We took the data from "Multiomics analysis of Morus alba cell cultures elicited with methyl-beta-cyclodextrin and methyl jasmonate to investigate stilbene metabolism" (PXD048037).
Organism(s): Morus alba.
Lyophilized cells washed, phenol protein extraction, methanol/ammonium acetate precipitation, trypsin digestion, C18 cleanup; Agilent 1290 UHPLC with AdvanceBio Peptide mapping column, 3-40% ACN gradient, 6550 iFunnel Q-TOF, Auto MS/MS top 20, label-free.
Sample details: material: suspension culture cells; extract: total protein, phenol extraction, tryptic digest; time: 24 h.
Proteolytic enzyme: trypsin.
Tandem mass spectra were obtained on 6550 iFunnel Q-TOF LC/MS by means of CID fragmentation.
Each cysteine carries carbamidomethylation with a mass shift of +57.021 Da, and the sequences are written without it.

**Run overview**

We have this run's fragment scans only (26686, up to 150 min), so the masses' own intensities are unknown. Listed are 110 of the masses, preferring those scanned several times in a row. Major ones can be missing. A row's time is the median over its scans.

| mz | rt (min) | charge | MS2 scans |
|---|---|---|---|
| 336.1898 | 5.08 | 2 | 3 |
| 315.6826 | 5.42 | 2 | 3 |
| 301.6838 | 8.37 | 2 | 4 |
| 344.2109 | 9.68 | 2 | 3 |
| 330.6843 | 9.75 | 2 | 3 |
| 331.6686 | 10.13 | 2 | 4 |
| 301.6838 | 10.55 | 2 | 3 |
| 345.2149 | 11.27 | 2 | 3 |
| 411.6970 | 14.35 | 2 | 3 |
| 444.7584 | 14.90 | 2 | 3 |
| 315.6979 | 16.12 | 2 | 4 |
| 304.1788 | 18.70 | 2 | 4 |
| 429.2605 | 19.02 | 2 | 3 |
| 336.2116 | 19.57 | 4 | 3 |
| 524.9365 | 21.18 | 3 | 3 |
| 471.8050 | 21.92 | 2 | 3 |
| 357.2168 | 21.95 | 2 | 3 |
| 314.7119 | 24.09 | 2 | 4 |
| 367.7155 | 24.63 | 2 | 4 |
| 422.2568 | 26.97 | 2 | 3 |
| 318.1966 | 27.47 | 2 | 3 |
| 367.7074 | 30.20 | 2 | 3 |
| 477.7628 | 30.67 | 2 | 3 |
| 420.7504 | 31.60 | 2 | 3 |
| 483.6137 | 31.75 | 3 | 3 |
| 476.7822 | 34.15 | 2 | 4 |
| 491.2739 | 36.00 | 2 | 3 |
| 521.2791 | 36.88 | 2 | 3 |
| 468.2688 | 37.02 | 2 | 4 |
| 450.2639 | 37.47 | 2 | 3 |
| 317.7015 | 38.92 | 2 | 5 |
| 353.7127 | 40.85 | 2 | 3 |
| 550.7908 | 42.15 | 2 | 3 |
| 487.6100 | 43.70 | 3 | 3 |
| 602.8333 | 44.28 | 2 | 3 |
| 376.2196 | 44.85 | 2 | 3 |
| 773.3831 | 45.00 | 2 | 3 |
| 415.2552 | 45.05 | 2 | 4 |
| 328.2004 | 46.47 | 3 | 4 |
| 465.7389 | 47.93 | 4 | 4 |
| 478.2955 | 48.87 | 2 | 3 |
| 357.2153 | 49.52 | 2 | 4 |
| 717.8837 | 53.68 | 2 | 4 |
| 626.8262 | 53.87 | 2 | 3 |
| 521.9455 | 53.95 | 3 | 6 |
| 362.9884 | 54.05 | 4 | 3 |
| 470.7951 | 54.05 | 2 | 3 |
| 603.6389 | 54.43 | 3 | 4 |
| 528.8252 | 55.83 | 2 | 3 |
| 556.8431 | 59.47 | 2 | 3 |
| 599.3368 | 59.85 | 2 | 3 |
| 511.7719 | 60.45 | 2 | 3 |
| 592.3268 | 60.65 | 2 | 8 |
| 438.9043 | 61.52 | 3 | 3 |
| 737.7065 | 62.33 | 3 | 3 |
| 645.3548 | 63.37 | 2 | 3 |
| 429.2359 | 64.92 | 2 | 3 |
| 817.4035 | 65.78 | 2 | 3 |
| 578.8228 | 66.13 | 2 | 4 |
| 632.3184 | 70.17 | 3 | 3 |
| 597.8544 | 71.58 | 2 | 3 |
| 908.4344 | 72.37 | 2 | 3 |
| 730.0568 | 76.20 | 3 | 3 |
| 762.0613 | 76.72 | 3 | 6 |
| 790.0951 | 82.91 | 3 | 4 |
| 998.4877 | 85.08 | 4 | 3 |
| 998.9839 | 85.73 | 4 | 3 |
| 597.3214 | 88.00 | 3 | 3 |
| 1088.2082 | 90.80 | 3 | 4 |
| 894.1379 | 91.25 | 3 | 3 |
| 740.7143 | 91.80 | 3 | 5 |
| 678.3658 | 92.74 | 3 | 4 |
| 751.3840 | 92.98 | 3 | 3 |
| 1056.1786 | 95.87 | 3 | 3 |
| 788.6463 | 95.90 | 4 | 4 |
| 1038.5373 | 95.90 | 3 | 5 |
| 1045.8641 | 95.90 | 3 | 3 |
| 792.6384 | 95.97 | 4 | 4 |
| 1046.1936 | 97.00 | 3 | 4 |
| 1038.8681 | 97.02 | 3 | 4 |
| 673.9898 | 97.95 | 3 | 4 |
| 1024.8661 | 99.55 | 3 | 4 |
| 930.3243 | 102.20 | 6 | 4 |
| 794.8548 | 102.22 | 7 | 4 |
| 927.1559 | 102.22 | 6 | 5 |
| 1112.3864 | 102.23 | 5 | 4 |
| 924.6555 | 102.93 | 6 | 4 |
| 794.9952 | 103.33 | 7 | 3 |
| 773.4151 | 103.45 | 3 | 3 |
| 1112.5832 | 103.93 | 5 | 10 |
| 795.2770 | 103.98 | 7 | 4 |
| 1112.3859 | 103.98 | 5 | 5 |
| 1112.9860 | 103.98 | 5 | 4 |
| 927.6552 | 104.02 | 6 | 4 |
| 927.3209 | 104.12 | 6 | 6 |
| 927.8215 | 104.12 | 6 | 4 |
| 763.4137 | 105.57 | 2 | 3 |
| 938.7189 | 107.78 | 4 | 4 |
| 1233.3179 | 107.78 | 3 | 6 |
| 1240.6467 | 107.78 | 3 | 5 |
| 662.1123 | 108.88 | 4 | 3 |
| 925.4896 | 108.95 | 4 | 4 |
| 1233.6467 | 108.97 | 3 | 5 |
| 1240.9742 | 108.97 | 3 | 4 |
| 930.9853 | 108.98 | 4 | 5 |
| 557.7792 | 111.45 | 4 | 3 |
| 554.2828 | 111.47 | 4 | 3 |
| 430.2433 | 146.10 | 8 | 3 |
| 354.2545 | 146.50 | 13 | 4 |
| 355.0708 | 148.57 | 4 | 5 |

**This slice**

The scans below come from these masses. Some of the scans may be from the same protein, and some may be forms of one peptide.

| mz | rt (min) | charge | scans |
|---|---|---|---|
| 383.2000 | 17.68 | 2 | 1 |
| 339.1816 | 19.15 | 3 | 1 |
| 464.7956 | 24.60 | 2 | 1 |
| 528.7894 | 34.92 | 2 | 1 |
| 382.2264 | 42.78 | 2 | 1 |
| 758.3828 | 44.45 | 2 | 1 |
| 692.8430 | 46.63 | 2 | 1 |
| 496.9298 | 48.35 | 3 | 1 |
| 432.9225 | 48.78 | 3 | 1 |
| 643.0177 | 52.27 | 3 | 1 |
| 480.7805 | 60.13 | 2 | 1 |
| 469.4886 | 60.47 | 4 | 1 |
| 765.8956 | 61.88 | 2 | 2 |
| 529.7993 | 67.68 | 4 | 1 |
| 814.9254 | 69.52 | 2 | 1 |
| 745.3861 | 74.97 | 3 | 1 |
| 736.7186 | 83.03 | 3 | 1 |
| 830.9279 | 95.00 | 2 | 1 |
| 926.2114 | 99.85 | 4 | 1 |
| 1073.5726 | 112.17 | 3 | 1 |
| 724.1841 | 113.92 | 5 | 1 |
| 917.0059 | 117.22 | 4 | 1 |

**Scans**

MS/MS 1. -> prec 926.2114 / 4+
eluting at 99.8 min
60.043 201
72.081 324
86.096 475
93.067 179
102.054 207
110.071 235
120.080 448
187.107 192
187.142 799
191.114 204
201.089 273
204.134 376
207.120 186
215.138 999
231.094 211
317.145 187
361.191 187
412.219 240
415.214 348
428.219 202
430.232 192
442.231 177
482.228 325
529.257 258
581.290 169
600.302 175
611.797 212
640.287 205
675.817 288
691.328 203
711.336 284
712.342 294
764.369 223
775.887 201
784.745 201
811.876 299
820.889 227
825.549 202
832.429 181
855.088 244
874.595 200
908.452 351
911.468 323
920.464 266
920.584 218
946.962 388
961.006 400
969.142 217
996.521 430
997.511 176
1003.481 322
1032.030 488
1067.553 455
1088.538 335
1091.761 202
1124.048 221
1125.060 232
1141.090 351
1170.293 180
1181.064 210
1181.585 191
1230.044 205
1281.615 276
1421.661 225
Putative IDs: {"TTNLPHMLPSEEAFAAAVSALGIENKDDVVVYDGK": 0.90}
Source protein: Sulfurtransferase (L484_003021, W9R534, Morus notabilis)
Assigned peaks: y2 +GK = 204.13; y4 +YD = 482.23; y5 +V = 581.29; y14^2 = 775.89; y15^2 +L = 832.43; y17^2 +SA = 911.47; y18^2 +V = 961.01; y19^2 +A = 996.52; y20^2 +A = 1032.03; y21^2 +A = 1067.55; y22^2 +F = 1141.09; y23^3 +A = 784.75; b3 +TTN = 317.15; b4 +L = 430.23; b8 = 908.45; b12^2 = 675.82; b13 +A = 1421.66; b13^2 = 711.34; y2-17 = 187.11; b4-18 = 412.22; b15-17^2 = 811.88; internal-EA = 201.09; imm. S = 60.04; imm. V = 72.08; imm. L/I = 86.10; imm. E = 102.05; imm. H = 110.07; imm. F = 120.08

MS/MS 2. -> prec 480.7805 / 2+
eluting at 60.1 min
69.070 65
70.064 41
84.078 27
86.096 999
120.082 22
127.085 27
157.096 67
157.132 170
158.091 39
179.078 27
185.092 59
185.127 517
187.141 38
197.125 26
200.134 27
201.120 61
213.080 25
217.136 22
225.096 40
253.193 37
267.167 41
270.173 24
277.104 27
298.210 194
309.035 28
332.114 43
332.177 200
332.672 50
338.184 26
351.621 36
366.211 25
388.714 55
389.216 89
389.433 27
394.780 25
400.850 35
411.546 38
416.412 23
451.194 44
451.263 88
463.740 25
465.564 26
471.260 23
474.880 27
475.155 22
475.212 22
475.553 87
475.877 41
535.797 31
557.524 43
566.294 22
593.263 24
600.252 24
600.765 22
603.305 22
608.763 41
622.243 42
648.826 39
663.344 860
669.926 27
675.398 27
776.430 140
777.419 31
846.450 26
Putative IDs: {"ALIPDLYR": 0.98}
Source protein: Protein usf (L484_011926, W9QIC5, Morus notabilis)
Assigned peaks: y2 +YR = 338.18; y3 +L = 451.26; y4 +D = 566.29; y5 +P = 663.34; y5^2 = 332.18; y6 +I = 776.43; y6^2 = 388.71; b2 +AL = 185.13; b3 +I = 298.21; y1-17 = 158.09; a2 = 157.13; imm. P = 70.06; imm. L/I = 86.10

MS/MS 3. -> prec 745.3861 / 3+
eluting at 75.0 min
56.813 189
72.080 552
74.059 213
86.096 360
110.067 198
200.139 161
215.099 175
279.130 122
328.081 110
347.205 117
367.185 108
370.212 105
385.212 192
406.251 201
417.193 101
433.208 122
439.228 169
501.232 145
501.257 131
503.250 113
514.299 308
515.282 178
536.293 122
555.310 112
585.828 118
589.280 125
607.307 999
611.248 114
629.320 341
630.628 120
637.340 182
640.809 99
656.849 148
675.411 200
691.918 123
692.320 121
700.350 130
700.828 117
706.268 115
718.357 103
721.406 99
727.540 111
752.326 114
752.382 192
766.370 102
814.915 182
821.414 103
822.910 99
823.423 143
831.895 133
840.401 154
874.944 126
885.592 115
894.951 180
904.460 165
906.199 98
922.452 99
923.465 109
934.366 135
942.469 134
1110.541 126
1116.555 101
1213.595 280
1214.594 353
Putative IDs: {"VDAVVAFYGVPSSELADPAQAK": 0.90}
Source protein: Protein usf (L484_011926, W9QIC5, Morus notabilis)
Assigned peaks: y1^2 +K = 74.06; y5 = 514.30; y6 +D = 629.32; y7 +A = 700.35; y9 +EL = 942.47; y11 +SS = 1116.56; y12 +P = 1213.60; y12^2 = 607.31; y13^2 +V = 656.85; y16^2 +FYG = 840.40; b2 +VD = 215.10; b4 +AV = 385.21; b6 +VA = 555.31; b9 +FYG = 922.45; y2-18 = 200.14; y16-17^2 = 831.90; b9-18 = 904.46; internal-SSEL = 417.19; imm. V = 72.08; imm. L/I = 86.10; y12 iso1 = 1214.59

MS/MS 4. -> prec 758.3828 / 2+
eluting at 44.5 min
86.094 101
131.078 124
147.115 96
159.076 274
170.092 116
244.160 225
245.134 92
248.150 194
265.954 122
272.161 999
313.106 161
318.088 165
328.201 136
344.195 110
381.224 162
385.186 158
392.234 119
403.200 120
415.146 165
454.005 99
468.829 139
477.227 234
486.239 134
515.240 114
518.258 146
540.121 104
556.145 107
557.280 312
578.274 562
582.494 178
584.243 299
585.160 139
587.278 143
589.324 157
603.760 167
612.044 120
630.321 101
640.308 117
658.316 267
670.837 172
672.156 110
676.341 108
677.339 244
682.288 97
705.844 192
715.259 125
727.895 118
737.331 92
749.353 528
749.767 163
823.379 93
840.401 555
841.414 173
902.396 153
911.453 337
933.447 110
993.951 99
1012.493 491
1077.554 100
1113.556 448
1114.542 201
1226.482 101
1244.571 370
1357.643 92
Putative IDs: {"SALMTTAYVTDNTK": 0.90}
Source protein: Subtilisin-like protease (L484_027403, W9R6D5, Morus notabilis)
Assigned peaks: y1 +K = 147.12; y4 +DNT = 477.23; y5 +T = 578.27; y6 +V = 677.34; y7 +Y = 840.40; y8 +A = 911.45; y9 +T = 1012.49; y10 +T = 1113.56; y10^2 = 557.28; y11 +M = 1244.57; y12 +L = 1357.64; b2 +SA = 159.08; b3 +L = 272.16; b4 +M = 403.20; b7 +TTA = 676.34; y3-18 = 344.20; y7-17 = 823.38; y12-17^2 = 670.84; y13-18^2 = 705.84; b4-18 = 385.19; b5-18 = 486.24; b6-18 = 587.28; b7-18 = 658.32; p-18^2 = 749.35; imm. L/I = 86.09

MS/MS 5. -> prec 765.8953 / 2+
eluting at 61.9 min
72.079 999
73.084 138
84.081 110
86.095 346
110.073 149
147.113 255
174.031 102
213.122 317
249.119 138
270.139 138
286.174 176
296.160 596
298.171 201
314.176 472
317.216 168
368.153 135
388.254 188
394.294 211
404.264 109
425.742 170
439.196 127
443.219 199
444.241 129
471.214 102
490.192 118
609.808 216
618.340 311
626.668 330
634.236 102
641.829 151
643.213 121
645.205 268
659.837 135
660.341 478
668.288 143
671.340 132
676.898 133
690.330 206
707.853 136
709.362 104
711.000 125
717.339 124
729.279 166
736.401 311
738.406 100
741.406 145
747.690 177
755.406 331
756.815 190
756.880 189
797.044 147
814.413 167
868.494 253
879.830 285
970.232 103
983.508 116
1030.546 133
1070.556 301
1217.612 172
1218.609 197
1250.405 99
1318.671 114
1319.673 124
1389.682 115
Putative IDs: {"(+42.01)-AVTFSDLHTEAGLK": 0.99}
Source protein: Elongation factor 1-beta 1 (L484_022530, W9R533, Morus notabilis)
Assigned peaks: y1 +K = 147.11; y3 +GL = 317.22; y4 +A = 388.25; y6 +TE = 618.34; y7 +H = 755.41; y8 +L = 868.49; y9 +D = 983.51; y10 +S = 1070.56; y11 +F = 1217.61; y12 +T = 1318.67; y12^2 = 659.84; y13^2 +V = 709.36; b2 +(+42.01)-AV = 213.12; b3 +T = 314.18; y8-18^2 = 425.74; b3-18 = 296.16; a3 = 286.17; p-18^2 = 756.88; internal-HTE = 368.15; internal-HTEA = 439.20; imm. V = 72.08; imm. K-17 = 84.08; imm. L/I = 86.10; imm. H = 110.07; y11 iso1 = 1218.61; y12 iso1 = 1319.67

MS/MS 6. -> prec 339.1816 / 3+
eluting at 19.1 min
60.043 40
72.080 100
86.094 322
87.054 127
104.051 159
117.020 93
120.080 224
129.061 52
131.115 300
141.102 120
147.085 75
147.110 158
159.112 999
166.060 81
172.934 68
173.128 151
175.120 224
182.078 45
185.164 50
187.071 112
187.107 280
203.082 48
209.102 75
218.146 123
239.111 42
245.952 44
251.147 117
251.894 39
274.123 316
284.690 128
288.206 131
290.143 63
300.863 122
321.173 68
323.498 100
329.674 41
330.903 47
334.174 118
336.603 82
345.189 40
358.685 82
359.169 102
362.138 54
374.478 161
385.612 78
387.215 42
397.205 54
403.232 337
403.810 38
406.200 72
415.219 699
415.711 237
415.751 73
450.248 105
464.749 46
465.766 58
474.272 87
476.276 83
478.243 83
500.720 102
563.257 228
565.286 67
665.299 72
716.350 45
Putative IDs: {"SVLHTEMAK": 0.98}
Source protein: RNA-binding protein with multiple splicing 2 (L484_004984, W9SH25, Morus notabilis)
Assigned peaks: y1 +K = 147.11; y2 +A = 218.15; y5^2 +TEM = 290.14; y6 +H = 716.35; y7^2 +L = 415.22; y8^2 +V = 464.75; b2 +SV = 187.11; b6^2 = 334.17; a2 = 159.11; internal-TEM = 362.14; imm. S = 60.04; imm. V = 72.08; imm. L/I = 86.09; imm. M = 104.05

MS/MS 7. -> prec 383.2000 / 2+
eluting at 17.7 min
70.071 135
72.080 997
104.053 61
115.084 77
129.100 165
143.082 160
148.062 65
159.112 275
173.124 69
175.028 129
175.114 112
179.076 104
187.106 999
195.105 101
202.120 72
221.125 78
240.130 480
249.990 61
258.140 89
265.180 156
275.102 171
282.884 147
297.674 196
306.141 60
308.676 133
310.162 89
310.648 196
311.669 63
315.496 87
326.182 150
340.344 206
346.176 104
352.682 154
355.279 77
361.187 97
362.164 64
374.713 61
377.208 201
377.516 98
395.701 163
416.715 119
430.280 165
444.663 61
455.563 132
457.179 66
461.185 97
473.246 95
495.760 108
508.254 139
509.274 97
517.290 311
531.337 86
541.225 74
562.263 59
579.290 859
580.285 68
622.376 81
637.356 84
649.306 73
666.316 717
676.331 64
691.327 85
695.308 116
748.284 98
Putative IDs: {"VSAFGER": 0.90}
Source protein: TOM1-like protein 2 (L484_019679, W9QN04, Morus notabilis)
Assigned peaks: y3 +GER = 361.19; y4 +F = 508.25; y5 +A = 579.29; y6 +S = 666.32; b2 +VS = 187.11; b3 +A = 258.14; y5-17 = 562.26; y6-17 = 649.31; b3-18 = 240.13; a2 = 159.11; imm. V = 72.08

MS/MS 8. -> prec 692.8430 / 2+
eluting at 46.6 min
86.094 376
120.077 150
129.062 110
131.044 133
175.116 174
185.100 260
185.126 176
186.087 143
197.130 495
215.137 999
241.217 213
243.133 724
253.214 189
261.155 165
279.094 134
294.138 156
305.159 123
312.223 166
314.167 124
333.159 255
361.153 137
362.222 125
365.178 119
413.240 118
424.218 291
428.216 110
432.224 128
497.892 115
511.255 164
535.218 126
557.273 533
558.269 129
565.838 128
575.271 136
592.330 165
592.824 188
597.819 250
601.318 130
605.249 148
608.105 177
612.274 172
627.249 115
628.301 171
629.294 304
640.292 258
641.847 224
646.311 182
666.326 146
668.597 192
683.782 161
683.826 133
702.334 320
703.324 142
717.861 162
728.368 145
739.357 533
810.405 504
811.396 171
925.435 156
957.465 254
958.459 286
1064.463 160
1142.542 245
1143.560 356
Putative IDs: {"EIANFAVSEYNK": 0.99}
Source protein: Cysteine proteinase inhibitor 5 (L484_004273, W9R7F6, Morus notabilis)
Assigned peaks: y2 +NK = 261.16; y3 +Y = 424.22; y5 +SE = 640.29; y6 +V = 739.36; y7 +A = 810.41; y8 +F = 957.47; y10 +AN = 1142.54; b2 +EI = 243.13; b3 +A = 314.17; b4 +N = 428.22; b5 +F = 575.27; b6 +A = 646.31; b5-18 = 557.27; b6-18 = 628.30; b6-17 = 629.29; b7-17 = 728.37; a2 = 215.14; p-18^2 = 683.83; internal-AN = 186.09; internal-NFAV = 432.22; imm. L/I = 86.09

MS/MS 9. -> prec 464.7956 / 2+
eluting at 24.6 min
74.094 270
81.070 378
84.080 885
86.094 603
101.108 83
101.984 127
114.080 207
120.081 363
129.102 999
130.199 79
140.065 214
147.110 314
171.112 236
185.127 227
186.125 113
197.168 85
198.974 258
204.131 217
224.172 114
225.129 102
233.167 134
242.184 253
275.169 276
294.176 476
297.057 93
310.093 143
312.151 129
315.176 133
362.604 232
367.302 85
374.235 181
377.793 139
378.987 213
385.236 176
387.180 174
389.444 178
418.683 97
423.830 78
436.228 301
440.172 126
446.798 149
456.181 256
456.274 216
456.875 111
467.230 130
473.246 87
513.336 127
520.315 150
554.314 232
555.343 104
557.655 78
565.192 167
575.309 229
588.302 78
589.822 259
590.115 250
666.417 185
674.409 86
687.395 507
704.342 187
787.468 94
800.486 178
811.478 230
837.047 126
Putative IDs: {"KIEALVAGK": 0.99}
Source protein: Thioredoxin-like protein Clot (L484_013059, W9QYW1, Morus notabilis)
Assigned peaks: y1 +K = 147.11; y2 +G = 204.13; y3 +A = 275.17; y4 +V = 374.24; y7 +EAL = 687.40; y8 +I = 800.49; b2 +KI = 242.18; b5 +EAL = 555.34; y1-18 = 129.10; b2-18 = 224.17; a1 = 101.11; p-17^2 = 456.27; imm. K-17 = 84.08; imm. L/I = 86.09

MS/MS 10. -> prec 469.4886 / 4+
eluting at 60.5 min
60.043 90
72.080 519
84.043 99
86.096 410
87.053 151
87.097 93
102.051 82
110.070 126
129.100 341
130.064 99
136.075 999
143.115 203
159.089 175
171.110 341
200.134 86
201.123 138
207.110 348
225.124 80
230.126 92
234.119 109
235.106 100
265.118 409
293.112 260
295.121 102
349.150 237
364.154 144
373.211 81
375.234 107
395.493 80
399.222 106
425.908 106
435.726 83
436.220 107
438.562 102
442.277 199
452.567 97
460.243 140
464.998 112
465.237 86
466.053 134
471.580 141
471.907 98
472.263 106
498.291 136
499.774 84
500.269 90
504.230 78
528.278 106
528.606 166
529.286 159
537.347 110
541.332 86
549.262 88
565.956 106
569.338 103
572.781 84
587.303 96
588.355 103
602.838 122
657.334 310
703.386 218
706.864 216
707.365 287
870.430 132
Putative IDs: {"YEAVVWEKPWQHFR": 0.99}
Source protein: Cysteine proteinase inhibitor 5 (L484_004273, W9R7F6, Morus notabilis)
Assigned peaks: y3^2 +HFR = 230.13; y4 +Q = 587.30; y6 +PW = 870.43; y6^2 = 435.73; y7^2 +K = 499.77; y9^2 +WE = 657.33; y9^3 = 438.56; y10^2 +V = 706.86; y10^3 = 471.58; y12^3 +AV = 528.28; b2 +YE = 293.11; b3 +A = 364.15; a2 = 265.12; p-17^4 = 465.24; internal-EAVV = 399.22; imm. V = 72.08; imm. H = 110.07; imm. Y = 136.08; imm. W = 159.09; y10^2 iso1 = 707.37

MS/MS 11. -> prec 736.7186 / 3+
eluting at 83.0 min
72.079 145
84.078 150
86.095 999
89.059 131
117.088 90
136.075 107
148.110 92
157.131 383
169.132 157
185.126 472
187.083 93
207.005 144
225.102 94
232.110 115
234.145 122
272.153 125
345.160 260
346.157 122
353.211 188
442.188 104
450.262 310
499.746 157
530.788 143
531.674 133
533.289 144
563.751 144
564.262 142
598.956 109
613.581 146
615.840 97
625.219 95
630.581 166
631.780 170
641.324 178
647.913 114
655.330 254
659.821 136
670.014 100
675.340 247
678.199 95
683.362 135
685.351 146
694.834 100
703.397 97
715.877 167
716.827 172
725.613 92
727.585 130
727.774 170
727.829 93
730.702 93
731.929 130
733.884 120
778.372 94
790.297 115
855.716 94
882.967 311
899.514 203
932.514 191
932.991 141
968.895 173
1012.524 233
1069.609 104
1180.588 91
Putative IDs: {"LACVNWVSHLEPVVAEGLSK": 0.90}
Source protein: Glycoside hydrolase family 5 domain-containing protein (L484_027655, W9RKI9, Morus notabilis)
Assigned peaks: y2 +SK = 234.15; y5 +EGL = 533.29; y7 +VA = 703.40; y9 +PV = 899.51; y9^2 = 450.26; y13^2 = 683.36; y16^2 +NWV = 882.97; y17^2 +V = 932.51; y18^2 +C = 1012.52; b2 +LA = 185.13; b3 +C = 345.16; b10 = 1180.59; b11^2 +E = 655.33; b12-18^2 = 694.83; a2 = 157.13; imm. V = 72.08; imm. L/I = 86.10

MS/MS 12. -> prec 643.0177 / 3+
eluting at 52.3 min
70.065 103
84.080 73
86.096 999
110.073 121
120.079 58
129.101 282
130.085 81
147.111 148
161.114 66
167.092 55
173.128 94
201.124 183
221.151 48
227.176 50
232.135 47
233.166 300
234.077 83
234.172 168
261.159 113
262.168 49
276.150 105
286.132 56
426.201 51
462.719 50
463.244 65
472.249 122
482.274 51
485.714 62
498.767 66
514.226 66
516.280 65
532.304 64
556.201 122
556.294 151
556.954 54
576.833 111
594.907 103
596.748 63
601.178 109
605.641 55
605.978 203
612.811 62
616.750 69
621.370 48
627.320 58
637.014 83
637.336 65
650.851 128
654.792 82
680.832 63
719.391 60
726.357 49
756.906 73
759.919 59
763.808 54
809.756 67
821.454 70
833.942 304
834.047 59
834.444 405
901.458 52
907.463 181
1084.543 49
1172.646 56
Putative IDs: {"IFGATHAINALKEDAVEK": 0.90}
Source protein: Succinate-semialdehyde dehydrogenase (Acetylating) (L484_013106, W9RCD5, Morus notabilis)
Assigned peaks: y1 +K = 147.11; y2 +E = 276.15; y12^2 = 650.85; y13^2 +H = 719.39; y16^2 +GAT = 833.94; y16^3 = 556.29; y17^2 +F = 907.46; b2 +IF = 261.16; b6 = 627.32; b9^2 +AIN = 463.24; b10^2 +A = 498.77; y1-18 = 129.10; y1-17 = 130.09; b5-18 = 472.25; a2 = 233.17; p-18^3 = 637.01; p-17^3 = 637.34; imm. K-17 = 84.08; imm. L/I = 86.10; imm. H = 110.07; imm. F = 120.08; y16^2 iso1 = 834.44

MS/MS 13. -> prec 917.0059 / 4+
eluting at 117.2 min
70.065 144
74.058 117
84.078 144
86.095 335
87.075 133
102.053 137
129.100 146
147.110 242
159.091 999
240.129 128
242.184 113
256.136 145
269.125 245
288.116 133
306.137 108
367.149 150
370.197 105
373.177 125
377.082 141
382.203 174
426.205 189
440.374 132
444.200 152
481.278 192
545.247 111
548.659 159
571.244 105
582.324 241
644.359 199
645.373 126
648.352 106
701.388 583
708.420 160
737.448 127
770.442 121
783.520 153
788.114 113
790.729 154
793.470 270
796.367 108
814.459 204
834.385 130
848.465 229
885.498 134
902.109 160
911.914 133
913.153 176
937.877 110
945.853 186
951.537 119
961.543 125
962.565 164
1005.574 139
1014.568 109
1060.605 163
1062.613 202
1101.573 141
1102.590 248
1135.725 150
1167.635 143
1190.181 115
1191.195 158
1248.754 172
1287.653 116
Putative IDs: {"GPNLVTPQILKPDVIGPGVNILAAWSEAIGPTGLEK": 0.90}
Source protein: Subtilisin-like protease (L484_027403, W9R6D5, Morus notabilis)
Assigned peaks: y1 +K = 147.11; y6 = 644.36; y7 +G = 701.39; y8 +I = 814.46; y9 +A = 885.50; y11 +SE = 1101.57; y12 +W = 1287.65; b3 +GPN = 269.13; b4 +L = 382.20; b5 +V = 481.28; b6 +T = 582.32; b15^2 = 793.47; b20^2 = 1005.57; internal-SEA = 288.12; imm. P = 70.07; imm. T = 74.06; imm. L/I = 86.10; imm. W = 159.09

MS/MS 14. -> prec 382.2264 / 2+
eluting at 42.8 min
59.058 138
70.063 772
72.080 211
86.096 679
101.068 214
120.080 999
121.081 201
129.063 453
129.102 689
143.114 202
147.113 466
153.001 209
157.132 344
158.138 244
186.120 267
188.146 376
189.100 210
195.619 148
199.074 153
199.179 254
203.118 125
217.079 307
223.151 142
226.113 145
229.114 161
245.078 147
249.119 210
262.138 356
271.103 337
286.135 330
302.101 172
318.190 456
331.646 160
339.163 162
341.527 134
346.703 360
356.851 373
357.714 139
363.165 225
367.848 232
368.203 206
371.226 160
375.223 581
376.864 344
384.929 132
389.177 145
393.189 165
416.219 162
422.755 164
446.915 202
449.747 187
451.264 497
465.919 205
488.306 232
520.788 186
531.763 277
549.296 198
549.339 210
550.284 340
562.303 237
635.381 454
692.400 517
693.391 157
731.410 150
Putative IDs: {"AGFLLDK": 0.90}
Source protein: Glycoside hydrolase family 5 domain-containing protein (L484_027655, W9RKI9, Morus notabilis)
Assigned peaks: y1 +K = 147.11; y2 +D = 262.14; y3 +L = 375.22; y4 +L = 488.31; y5 +F = 635.38; y5^2 = 318.19; y6 +G = 692.40; y6^2 = 346.70; b2 +AG = 129.06; y1-18 = 129.10; imm. L/I = 86.10; imm. F = 120.08

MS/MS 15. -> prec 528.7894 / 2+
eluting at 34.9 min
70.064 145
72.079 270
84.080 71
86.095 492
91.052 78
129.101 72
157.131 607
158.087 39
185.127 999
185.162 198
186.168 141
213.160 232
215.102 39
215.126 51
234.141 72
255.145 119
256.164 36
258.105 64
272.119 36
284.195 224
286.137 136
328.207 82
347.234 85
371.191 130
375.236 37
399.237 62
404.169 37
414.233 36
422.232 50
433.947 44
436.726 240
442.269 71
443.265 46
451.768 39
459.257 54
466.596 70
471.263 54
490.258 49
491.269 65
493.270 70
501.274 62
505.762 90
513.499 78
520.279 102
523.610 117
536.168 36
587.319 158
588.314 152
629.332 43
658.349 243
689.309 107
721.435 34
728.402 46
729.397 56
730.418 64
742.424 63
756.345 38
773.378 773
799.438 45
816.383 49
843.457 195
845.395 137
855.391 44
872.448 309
Putative IDs: {"ALVDAPDTVR": 0.99}
Source protein: Auxin-responsive protein (L484_011267, W9SFC7, Morus notabilis)
Assigned peaks: y3 +TVR = 375.24; y4 +D = 490.26; y5 +P = 587.32; y6 +A = 658.35; y7 +D = 773.38; y8 +V = 872.45; y8^2 = 436.73; y9^2 +L = 493.27; b2 +AL = 185.13; b3 +V = 284.20; y7-17 = 756.35; a2 = 157.13; p-17^2 = 520.28; internal-LV = 213.16; internal-VD = 215.10; internal-VDA = 286.14; imm. P = 70.06; imm. V = 72.08; imm. L/I = 86.10
Another precursor seems to contribute: KQAVMAIGVDDQPSK, 3+, precursor 529.61. Ions: y4 = 459.26; y6 = 689.31; b7 = 742.42; y8 = 845.40

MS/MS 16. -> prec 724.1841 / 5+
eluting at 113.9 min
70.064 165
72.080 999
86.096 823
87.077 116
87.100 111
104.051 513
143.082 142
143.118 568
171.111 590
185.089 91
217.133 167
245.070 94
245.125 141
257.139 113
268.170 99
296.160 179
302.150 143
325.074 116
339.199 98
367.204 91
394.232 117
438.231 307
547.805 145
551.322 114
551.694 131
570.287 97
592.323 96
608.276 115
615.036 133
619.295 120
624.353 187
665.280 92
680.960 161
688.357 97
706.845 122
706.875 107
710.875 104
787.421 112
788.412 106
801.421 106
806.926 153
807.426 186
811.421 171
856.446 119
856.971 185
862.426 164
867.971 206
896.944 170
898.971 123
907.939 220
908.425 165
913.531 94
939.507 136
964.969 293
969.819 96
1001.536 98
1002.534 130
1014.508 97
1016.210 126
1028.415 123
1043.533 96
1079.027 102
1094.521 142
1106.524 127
Putative IDs: {"AVMLADIAHISGLVAAGVIPSPFEYADVVTTTTHK plus a sodium ion in place of a proton (+21.982 Da), site not determined": 0.40}
Source protein: Serine hydroxymethyltransferase (L484_025550, W9RZN3, Morus notabilis), if the peptide is right
Assigned peaks: y6 = 688.36; y7 +V = 787.42; y9 +DV = 1001.54; y16^2 = 896.94; b2 +AV = 171.11; b3 +M = 302.15; b17^2 = 806.93; b18^2 +V = 856.45; y3-18 = 367.20; y5-17 = 570.29; a2 = 143.12; internal-AA = 143.08; internal-PS = 185.09; internal-PF-28 = 217.13; internal-PF = 245.13; imm. P = 70.06; imm. V = 72.08; imm. L/I = 86.10; imm. M = 104.05; imm. L/I iso1 = 87.10; b17^2 iso1 = 807.43

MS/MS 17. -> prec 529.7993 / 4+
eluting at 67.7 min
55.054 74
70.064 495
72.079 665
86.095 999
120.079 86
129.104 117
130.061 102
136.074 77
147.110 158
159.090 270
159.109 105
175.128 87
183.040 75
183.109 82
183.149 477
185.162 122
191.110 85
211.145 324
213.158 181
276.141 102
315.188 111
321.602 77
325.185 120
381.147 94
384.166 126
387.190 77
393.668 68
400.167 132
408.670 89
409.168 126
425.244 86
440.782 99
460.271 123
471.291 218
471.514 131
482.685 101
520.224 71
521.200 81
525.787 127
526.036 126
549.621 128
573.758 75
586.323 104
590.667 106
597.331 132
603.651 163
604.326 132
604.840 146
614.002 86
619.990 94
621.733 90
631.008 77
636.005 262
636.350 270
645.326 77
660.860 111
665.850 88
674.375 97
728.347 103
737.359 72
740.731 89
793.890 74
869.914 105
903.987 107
Putative IDs: {"PIVSVNWLHENLKDPNLK": 0.40}
Source protein: Sulfurtransferase (L484_003021, W9R534, Morus notabilis), if the peptide is right
Assigned peaks: y1 +K = 147.11; y4 +PNL = 471.29; y5 +D = 586.32; y10^2 = 604.33; y11^2 +L = 660.86; y15^2 = 903.99; y16^3 +V = 636.01; b2 +PI = 211.15; b11^2 = 645.33; a2 = 183.15; internal-IV = 213.16; internal-PNL = 325.19; imm. P = 70.06; imm. V = 72.08; imm. L/I = 86.10; imm. W = 159.09

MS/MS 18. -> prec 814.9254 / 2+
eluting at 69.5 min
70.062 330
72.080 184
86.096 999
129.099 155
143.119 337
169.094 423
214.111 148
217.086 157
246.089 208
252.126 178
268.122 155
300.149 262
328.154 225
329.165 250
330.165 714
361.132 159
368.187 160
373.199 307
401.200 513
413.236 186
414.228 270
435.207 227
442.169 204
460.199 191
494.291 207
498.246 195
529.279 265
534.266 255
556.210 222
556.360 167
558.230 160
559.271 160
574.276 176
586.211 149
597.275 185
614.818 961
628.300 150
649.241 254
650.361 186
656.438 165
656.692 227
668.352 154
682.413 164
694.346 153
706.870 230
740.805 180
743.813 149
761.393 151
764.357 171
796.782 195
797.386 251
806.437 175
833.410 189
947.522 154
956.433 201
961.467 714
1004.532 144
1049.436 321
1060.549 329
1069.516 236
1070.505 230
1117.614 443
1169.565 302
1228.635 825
Putative IDs: {"TDLAPAVGADLAVMER": 0.99}
Source protein: Urease accessory protein G (ureG, B9A9C9, Morus alba)
Assigned peaks: y3 +MER = 435.21; y4 +V = 534.27; y7 +DLA = 833.41; y9 +GA = 961.47; y10 +V = 1060.55; y12 +PA = 1228.64; y12^2 = 614.82; y14^2 +LA = 706.87; b3 +TDL = 330.17; b4 +A = 401.20; b5 +P = 498.25; b7 +AV = 668.35; b7-18 = 650.36; imm. P = 70.06; imm. V = 72.08; imm. L/I = 86.10

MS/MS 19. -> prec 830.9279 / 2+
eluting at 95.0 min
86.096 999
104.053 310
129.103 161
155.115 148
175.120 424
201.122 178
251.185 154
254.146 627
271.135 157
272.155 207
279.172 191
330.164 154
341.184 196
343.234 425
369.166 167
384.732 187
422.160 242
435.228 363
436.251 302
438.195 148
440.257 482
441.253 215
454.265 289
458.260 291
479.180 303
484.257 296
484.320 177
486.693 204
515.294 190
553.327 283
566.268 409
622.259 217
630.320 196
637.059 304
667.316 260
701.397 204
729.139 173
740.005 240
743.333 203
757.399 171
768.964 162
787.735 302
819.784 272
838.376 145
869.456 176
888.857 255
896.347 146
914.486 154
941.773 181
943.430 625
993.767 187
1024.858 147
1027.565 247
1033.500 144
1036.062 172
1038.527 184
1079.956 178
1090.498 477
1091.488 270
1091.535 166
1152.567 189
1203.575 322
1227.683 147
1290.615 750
Putative IDs: {"ISAVSIFFETMPYR": 0.99}
Source protein: Serine hydroxymethyltransferase (L484_025550, W9RZN3, Morus notabilis)
Assigned peaks: y1 +R = 175.12; y3 +PY = 435.23; y4 +M = 566.27; y5 +T = 667.32; y7 +FE = 943.43; y8 +F = 1090.50; y9 +I = 1203.58; y10 +S = 1290.62; b2 +IS = 201.12; b3 +A = 272.16; b5 +VS = 458.26; b3-18 = 254.15; b5-18 = 440.26; b6-18 = 553.33; imm. L/I = 86.10; imm. M = 104.05

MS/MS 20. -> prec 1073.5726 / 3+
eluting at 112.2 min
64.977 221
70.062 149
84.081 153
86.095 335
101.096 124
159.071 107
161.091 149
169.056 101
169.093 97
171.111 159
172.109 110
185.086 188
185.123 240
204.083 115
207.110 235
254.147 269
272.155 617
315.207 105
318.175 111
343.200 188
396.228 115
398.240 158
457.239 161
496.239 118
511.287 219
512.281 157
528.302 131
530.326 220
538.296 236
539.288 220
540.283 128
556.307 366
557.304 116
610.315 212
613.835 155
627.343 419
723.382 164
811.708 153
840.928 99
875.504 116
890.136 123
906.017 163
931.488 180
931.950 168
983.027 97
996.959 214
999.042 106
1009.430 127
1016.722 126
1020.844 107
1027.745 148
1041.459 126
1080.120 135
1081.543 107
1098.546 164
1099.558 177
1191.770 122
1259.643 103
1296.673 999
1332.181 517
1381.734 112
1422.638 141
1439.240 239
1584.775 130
Putative IDs: {"ASLANVAPWIMTVGAGTLDRDFPAYAVLGNK": 0.90}
Source protein: Subtilisin-like protease (L484_027403, W9R6D5, Morus notabilis)
Assigned peaks: y3 +GNK = 318.18; y5 +VL = 530.33; y21^2 = 1098.55; y24^2 +PWI = 1296.67; y25^2 +A = 1332.18; y26^2 +V = 1381.73; b3 +ASL = 272.16; b4 +A = 343.20; b5 +N = 457.24; b6 +V = 556.31; b7 +A = 627.34; b3-18 = 254.15; b6-18 = 538.30; b6-17 = 539.29; b7-17 = 610.32; internal-VA = 171.11; internal-LANV = 398.24; imm. K-17 = 84.08; imm. L/I = 86.10

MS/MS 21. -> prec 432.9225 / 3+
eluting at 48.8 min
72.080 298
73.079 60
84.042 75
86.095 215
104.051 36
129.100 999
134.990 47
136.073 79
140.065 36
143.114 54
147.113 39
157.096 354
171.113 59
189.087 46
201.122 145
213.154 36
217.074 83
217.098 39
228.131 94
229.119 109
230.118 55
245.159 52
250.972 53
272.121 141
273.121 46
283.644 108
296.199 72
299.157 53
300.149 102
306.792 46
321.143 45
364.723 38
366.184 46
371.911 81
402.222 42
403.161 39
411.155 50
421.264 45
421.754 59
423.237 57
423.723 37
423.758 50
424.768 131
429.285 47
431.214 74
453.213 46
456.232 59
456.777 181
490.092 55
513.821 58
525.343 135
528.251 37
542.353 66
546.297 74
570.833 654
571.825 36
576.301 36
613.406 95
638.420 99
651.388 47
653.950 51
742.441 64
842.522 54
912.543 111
Putative IDs: {"GVDIAVEALGKPK": 0.99}
Source protein: Succinate-semialdehyde dehydrogenase (Acetylating) (L484_013106, W9RCD5, Morus notabilis)
Assigned peaks: y1 +K = 147.11; y4 +GKP = 429.29; y6 +AL = 613.41; y7 +E = 742.44; y8^2 +V = 421.26; y9 +A = 912.54; y9^2 = 456.78; y11^2 +DI = 570.83; b2 +GV = 157.10; b3 +D = 272.12; y5-17 = 525.34; a2 = 129.10; internal-AV = 171.11; internal-DI-28 = 201.12; internal-DI = 229.12; imm. V = 72.08; imm. L/I = 86.10

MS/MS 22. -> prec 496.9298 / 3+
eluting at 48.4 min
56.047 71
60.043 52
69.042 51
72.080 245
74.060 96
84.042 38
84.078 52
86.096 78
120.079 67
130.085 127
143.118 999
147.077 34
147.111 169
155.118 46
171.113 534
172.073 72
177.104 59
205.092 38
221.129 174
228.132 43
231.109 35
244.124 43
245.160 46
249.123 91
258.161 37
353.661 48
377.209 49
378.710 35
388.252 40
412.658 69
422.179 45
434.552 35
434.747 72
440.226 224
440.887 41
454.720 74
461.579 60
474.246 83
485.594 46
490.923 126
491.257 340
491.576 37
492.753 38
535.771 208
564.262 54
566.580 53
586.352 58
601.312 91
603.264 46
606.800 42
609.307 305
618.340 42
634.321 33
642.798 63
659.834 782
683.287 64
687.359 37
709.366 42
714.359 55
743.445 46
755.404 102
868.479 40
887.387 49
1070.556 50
Relative to scan 5, this peptide measures about 42.01 Da lighter. Recurring here: that scan's y1, y4, y6, y7, y8, y10, y12^2 and y13^2. Shifted by that mass: scan 5's b2 to 171.11.
Putative IDs: {"AVTFSDLHTEAGLK": 0.99}
Source protein: Elongation factor 1-beta 1 (L484_022530, W9R533, Morus notabilis)
Assigned peaks: y1 +K = 147.11; y1^2 = 74.06; y4 +AGL = 388.25; y6 +TE = 618.34; y7 +H = 755.40; y8 +L = 868.48; y8^2 = 434.75; y10 +SD = 1070.56; y10^2 = 535.77; y11^2 +F = 609.31; y12^2 +T = 659.83; y12^3 = 440.23; y13^2 +V = 709.37; b2 +AV = 171.11; y1-17 = 130.09; y6-17 = 601.31; b6-18 = 603.26; a2 = 143.12; p-18^3 = 490.92; p-17^3 = 491.26; internal-TF-28 = 221.13; internal-TF = 249.12; imm. S = 60.04; imm. V = 72.08; imm. L/I = 86.10; imm. F = 120.08

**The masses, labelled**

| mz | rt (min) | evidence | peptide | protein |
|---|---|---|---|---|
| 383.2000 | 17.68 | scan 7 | VSAFGER | TOM1-like protein 2 (W9QN04) |
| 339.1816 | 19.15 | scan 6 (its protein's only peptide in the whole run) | SVLHTEMAK | RNA-binding protein with multiple splicing 2 (W9SH25) (rests on one peptide) |
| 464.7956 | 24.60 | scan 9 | KIEALVAGK | Thioredoxin-like protein Clot (W9QYW1) |
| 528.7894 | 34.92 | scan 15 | ALVDAPDTVR | Auxin-responsive protein (W9SFC7) |
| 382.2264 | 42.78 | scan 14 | AGFLLDK | Glycoside hydrolase family 5 domain-containing protein (W9RKI9) |
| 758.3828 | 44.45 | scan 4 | SALMTTAYVTDNTK | Subtilisin-like protease (W9R6D5) |
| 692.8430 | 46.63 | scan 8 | EIANFAVSEYNK | Cysteine proteinase inhibitor 5 (W9R7F6) |
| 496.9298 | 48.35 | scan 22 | AVTFSDLHTEAGLK | Elongation factor 1-beta 1 (W9R533) |
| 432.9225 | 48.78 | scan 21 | GVDIAVEALGKPK | Succinate-semialdehyde dehydrogenase (Acetylating) (W9RCD5) |
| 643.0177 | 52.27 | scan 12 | IFGATHAINALKEDAVEK | Succinate-semialdehyde dehydrogenase (Acetylating) (W9RCD5) |
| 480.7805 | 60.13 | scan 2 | ALIPDLYR | Protein usf (W9QIC5) |
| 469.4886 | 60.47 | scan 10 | YEAVVWEKPWQHFR | Cysteine proteinase inhibitor 5 (W9R7F6) |
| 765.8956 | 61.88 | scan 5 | (+42.01)-AVTFSDLHTEAGLK | Elongation factor 1-beta 1 (W9R533) |
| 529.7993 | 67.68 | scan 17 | PIVSVNWLHENLKDPNLK (only a guess) | Sulfurtransferase (W9R534), if the peptide is right |
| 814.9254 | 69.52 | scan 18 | TDLAPAVGADLAVMER | ureG |
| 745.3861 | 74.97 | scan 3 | VDAVVAFYGVPSSELADPAQAK | Protein usf (W9QIC5) |
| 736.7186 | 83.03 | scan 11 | LACVNWVSHLEPVVAEGLSK | Glycoside hydrolase family 5 domain-containing protein (W9RKI9) |
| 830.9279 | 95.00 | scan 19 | ISAVSIFFETMPYR | Serine hydroxymethyltransferase (W9RZN3) |
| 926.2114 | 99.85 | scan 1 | TTNLPHMLPSEEAFAAAVSALGIENKDDVVVYDGK | Sulfurtransferase (W9R534) |
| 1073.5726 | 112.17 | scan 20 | ASLANVAPWIMTVGAGTLDRDFPAYAVLGNK | Subtilisin-like protease (W9R6D5) |
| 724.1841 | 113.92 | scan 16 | AVMLADIAHISGLVAAGVIPSPFEYADVVTTTTHK and a sodium ion in place of a proton (+21.982 Da), position not fixed by the fragments (only a guess) | Serine hydroxymethyltransferase (W9RZN3), if the peptide is right |
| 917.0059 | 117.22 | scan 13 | GPNLVTPQILKPDVIGPGVNILAAWSEAIGPTGLEK | Subtilisin-like protease (W9R6D5) |

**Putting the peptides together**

- Scans 2 and 3: 2 peptides of Protein usf (L484_011926, W9QIC5, Morus notabilis). These scans cover residues 119-126 and 189-210 of its 273 residues.
- Scans 4, 13 and 20: 3 peptides of Subtilisin-like protease (L484_027403, W9R6D5, Morus notabilis). These scans cover residues 322-352, 494-529 and 570-583 of its 761 residues.
- Scans 8 and 10: 2 peptides of Cysteine proteinase inhibitor 5 (L484_004273, W9R7F6, Morus notabilis). These scans cover residues 42-53 and 92-105 of its 114 residues.
- Scans 11 and 14: 2 peptides of Glycoside hydrolase family 5 domain-containing protein (L484_027655, W9RKI9, Morus notabilis). These scans cover residues 55-74 and 307-313 of its 559 residues.
- Scans 12 and 21: 2 peptides of Succinate-semialdehyde dehydrogenase (Acetylating) (L484_013106, W9RCD5, Morus notabilis). These scans cover residues 322-339 and 348-360 of its 461 residues.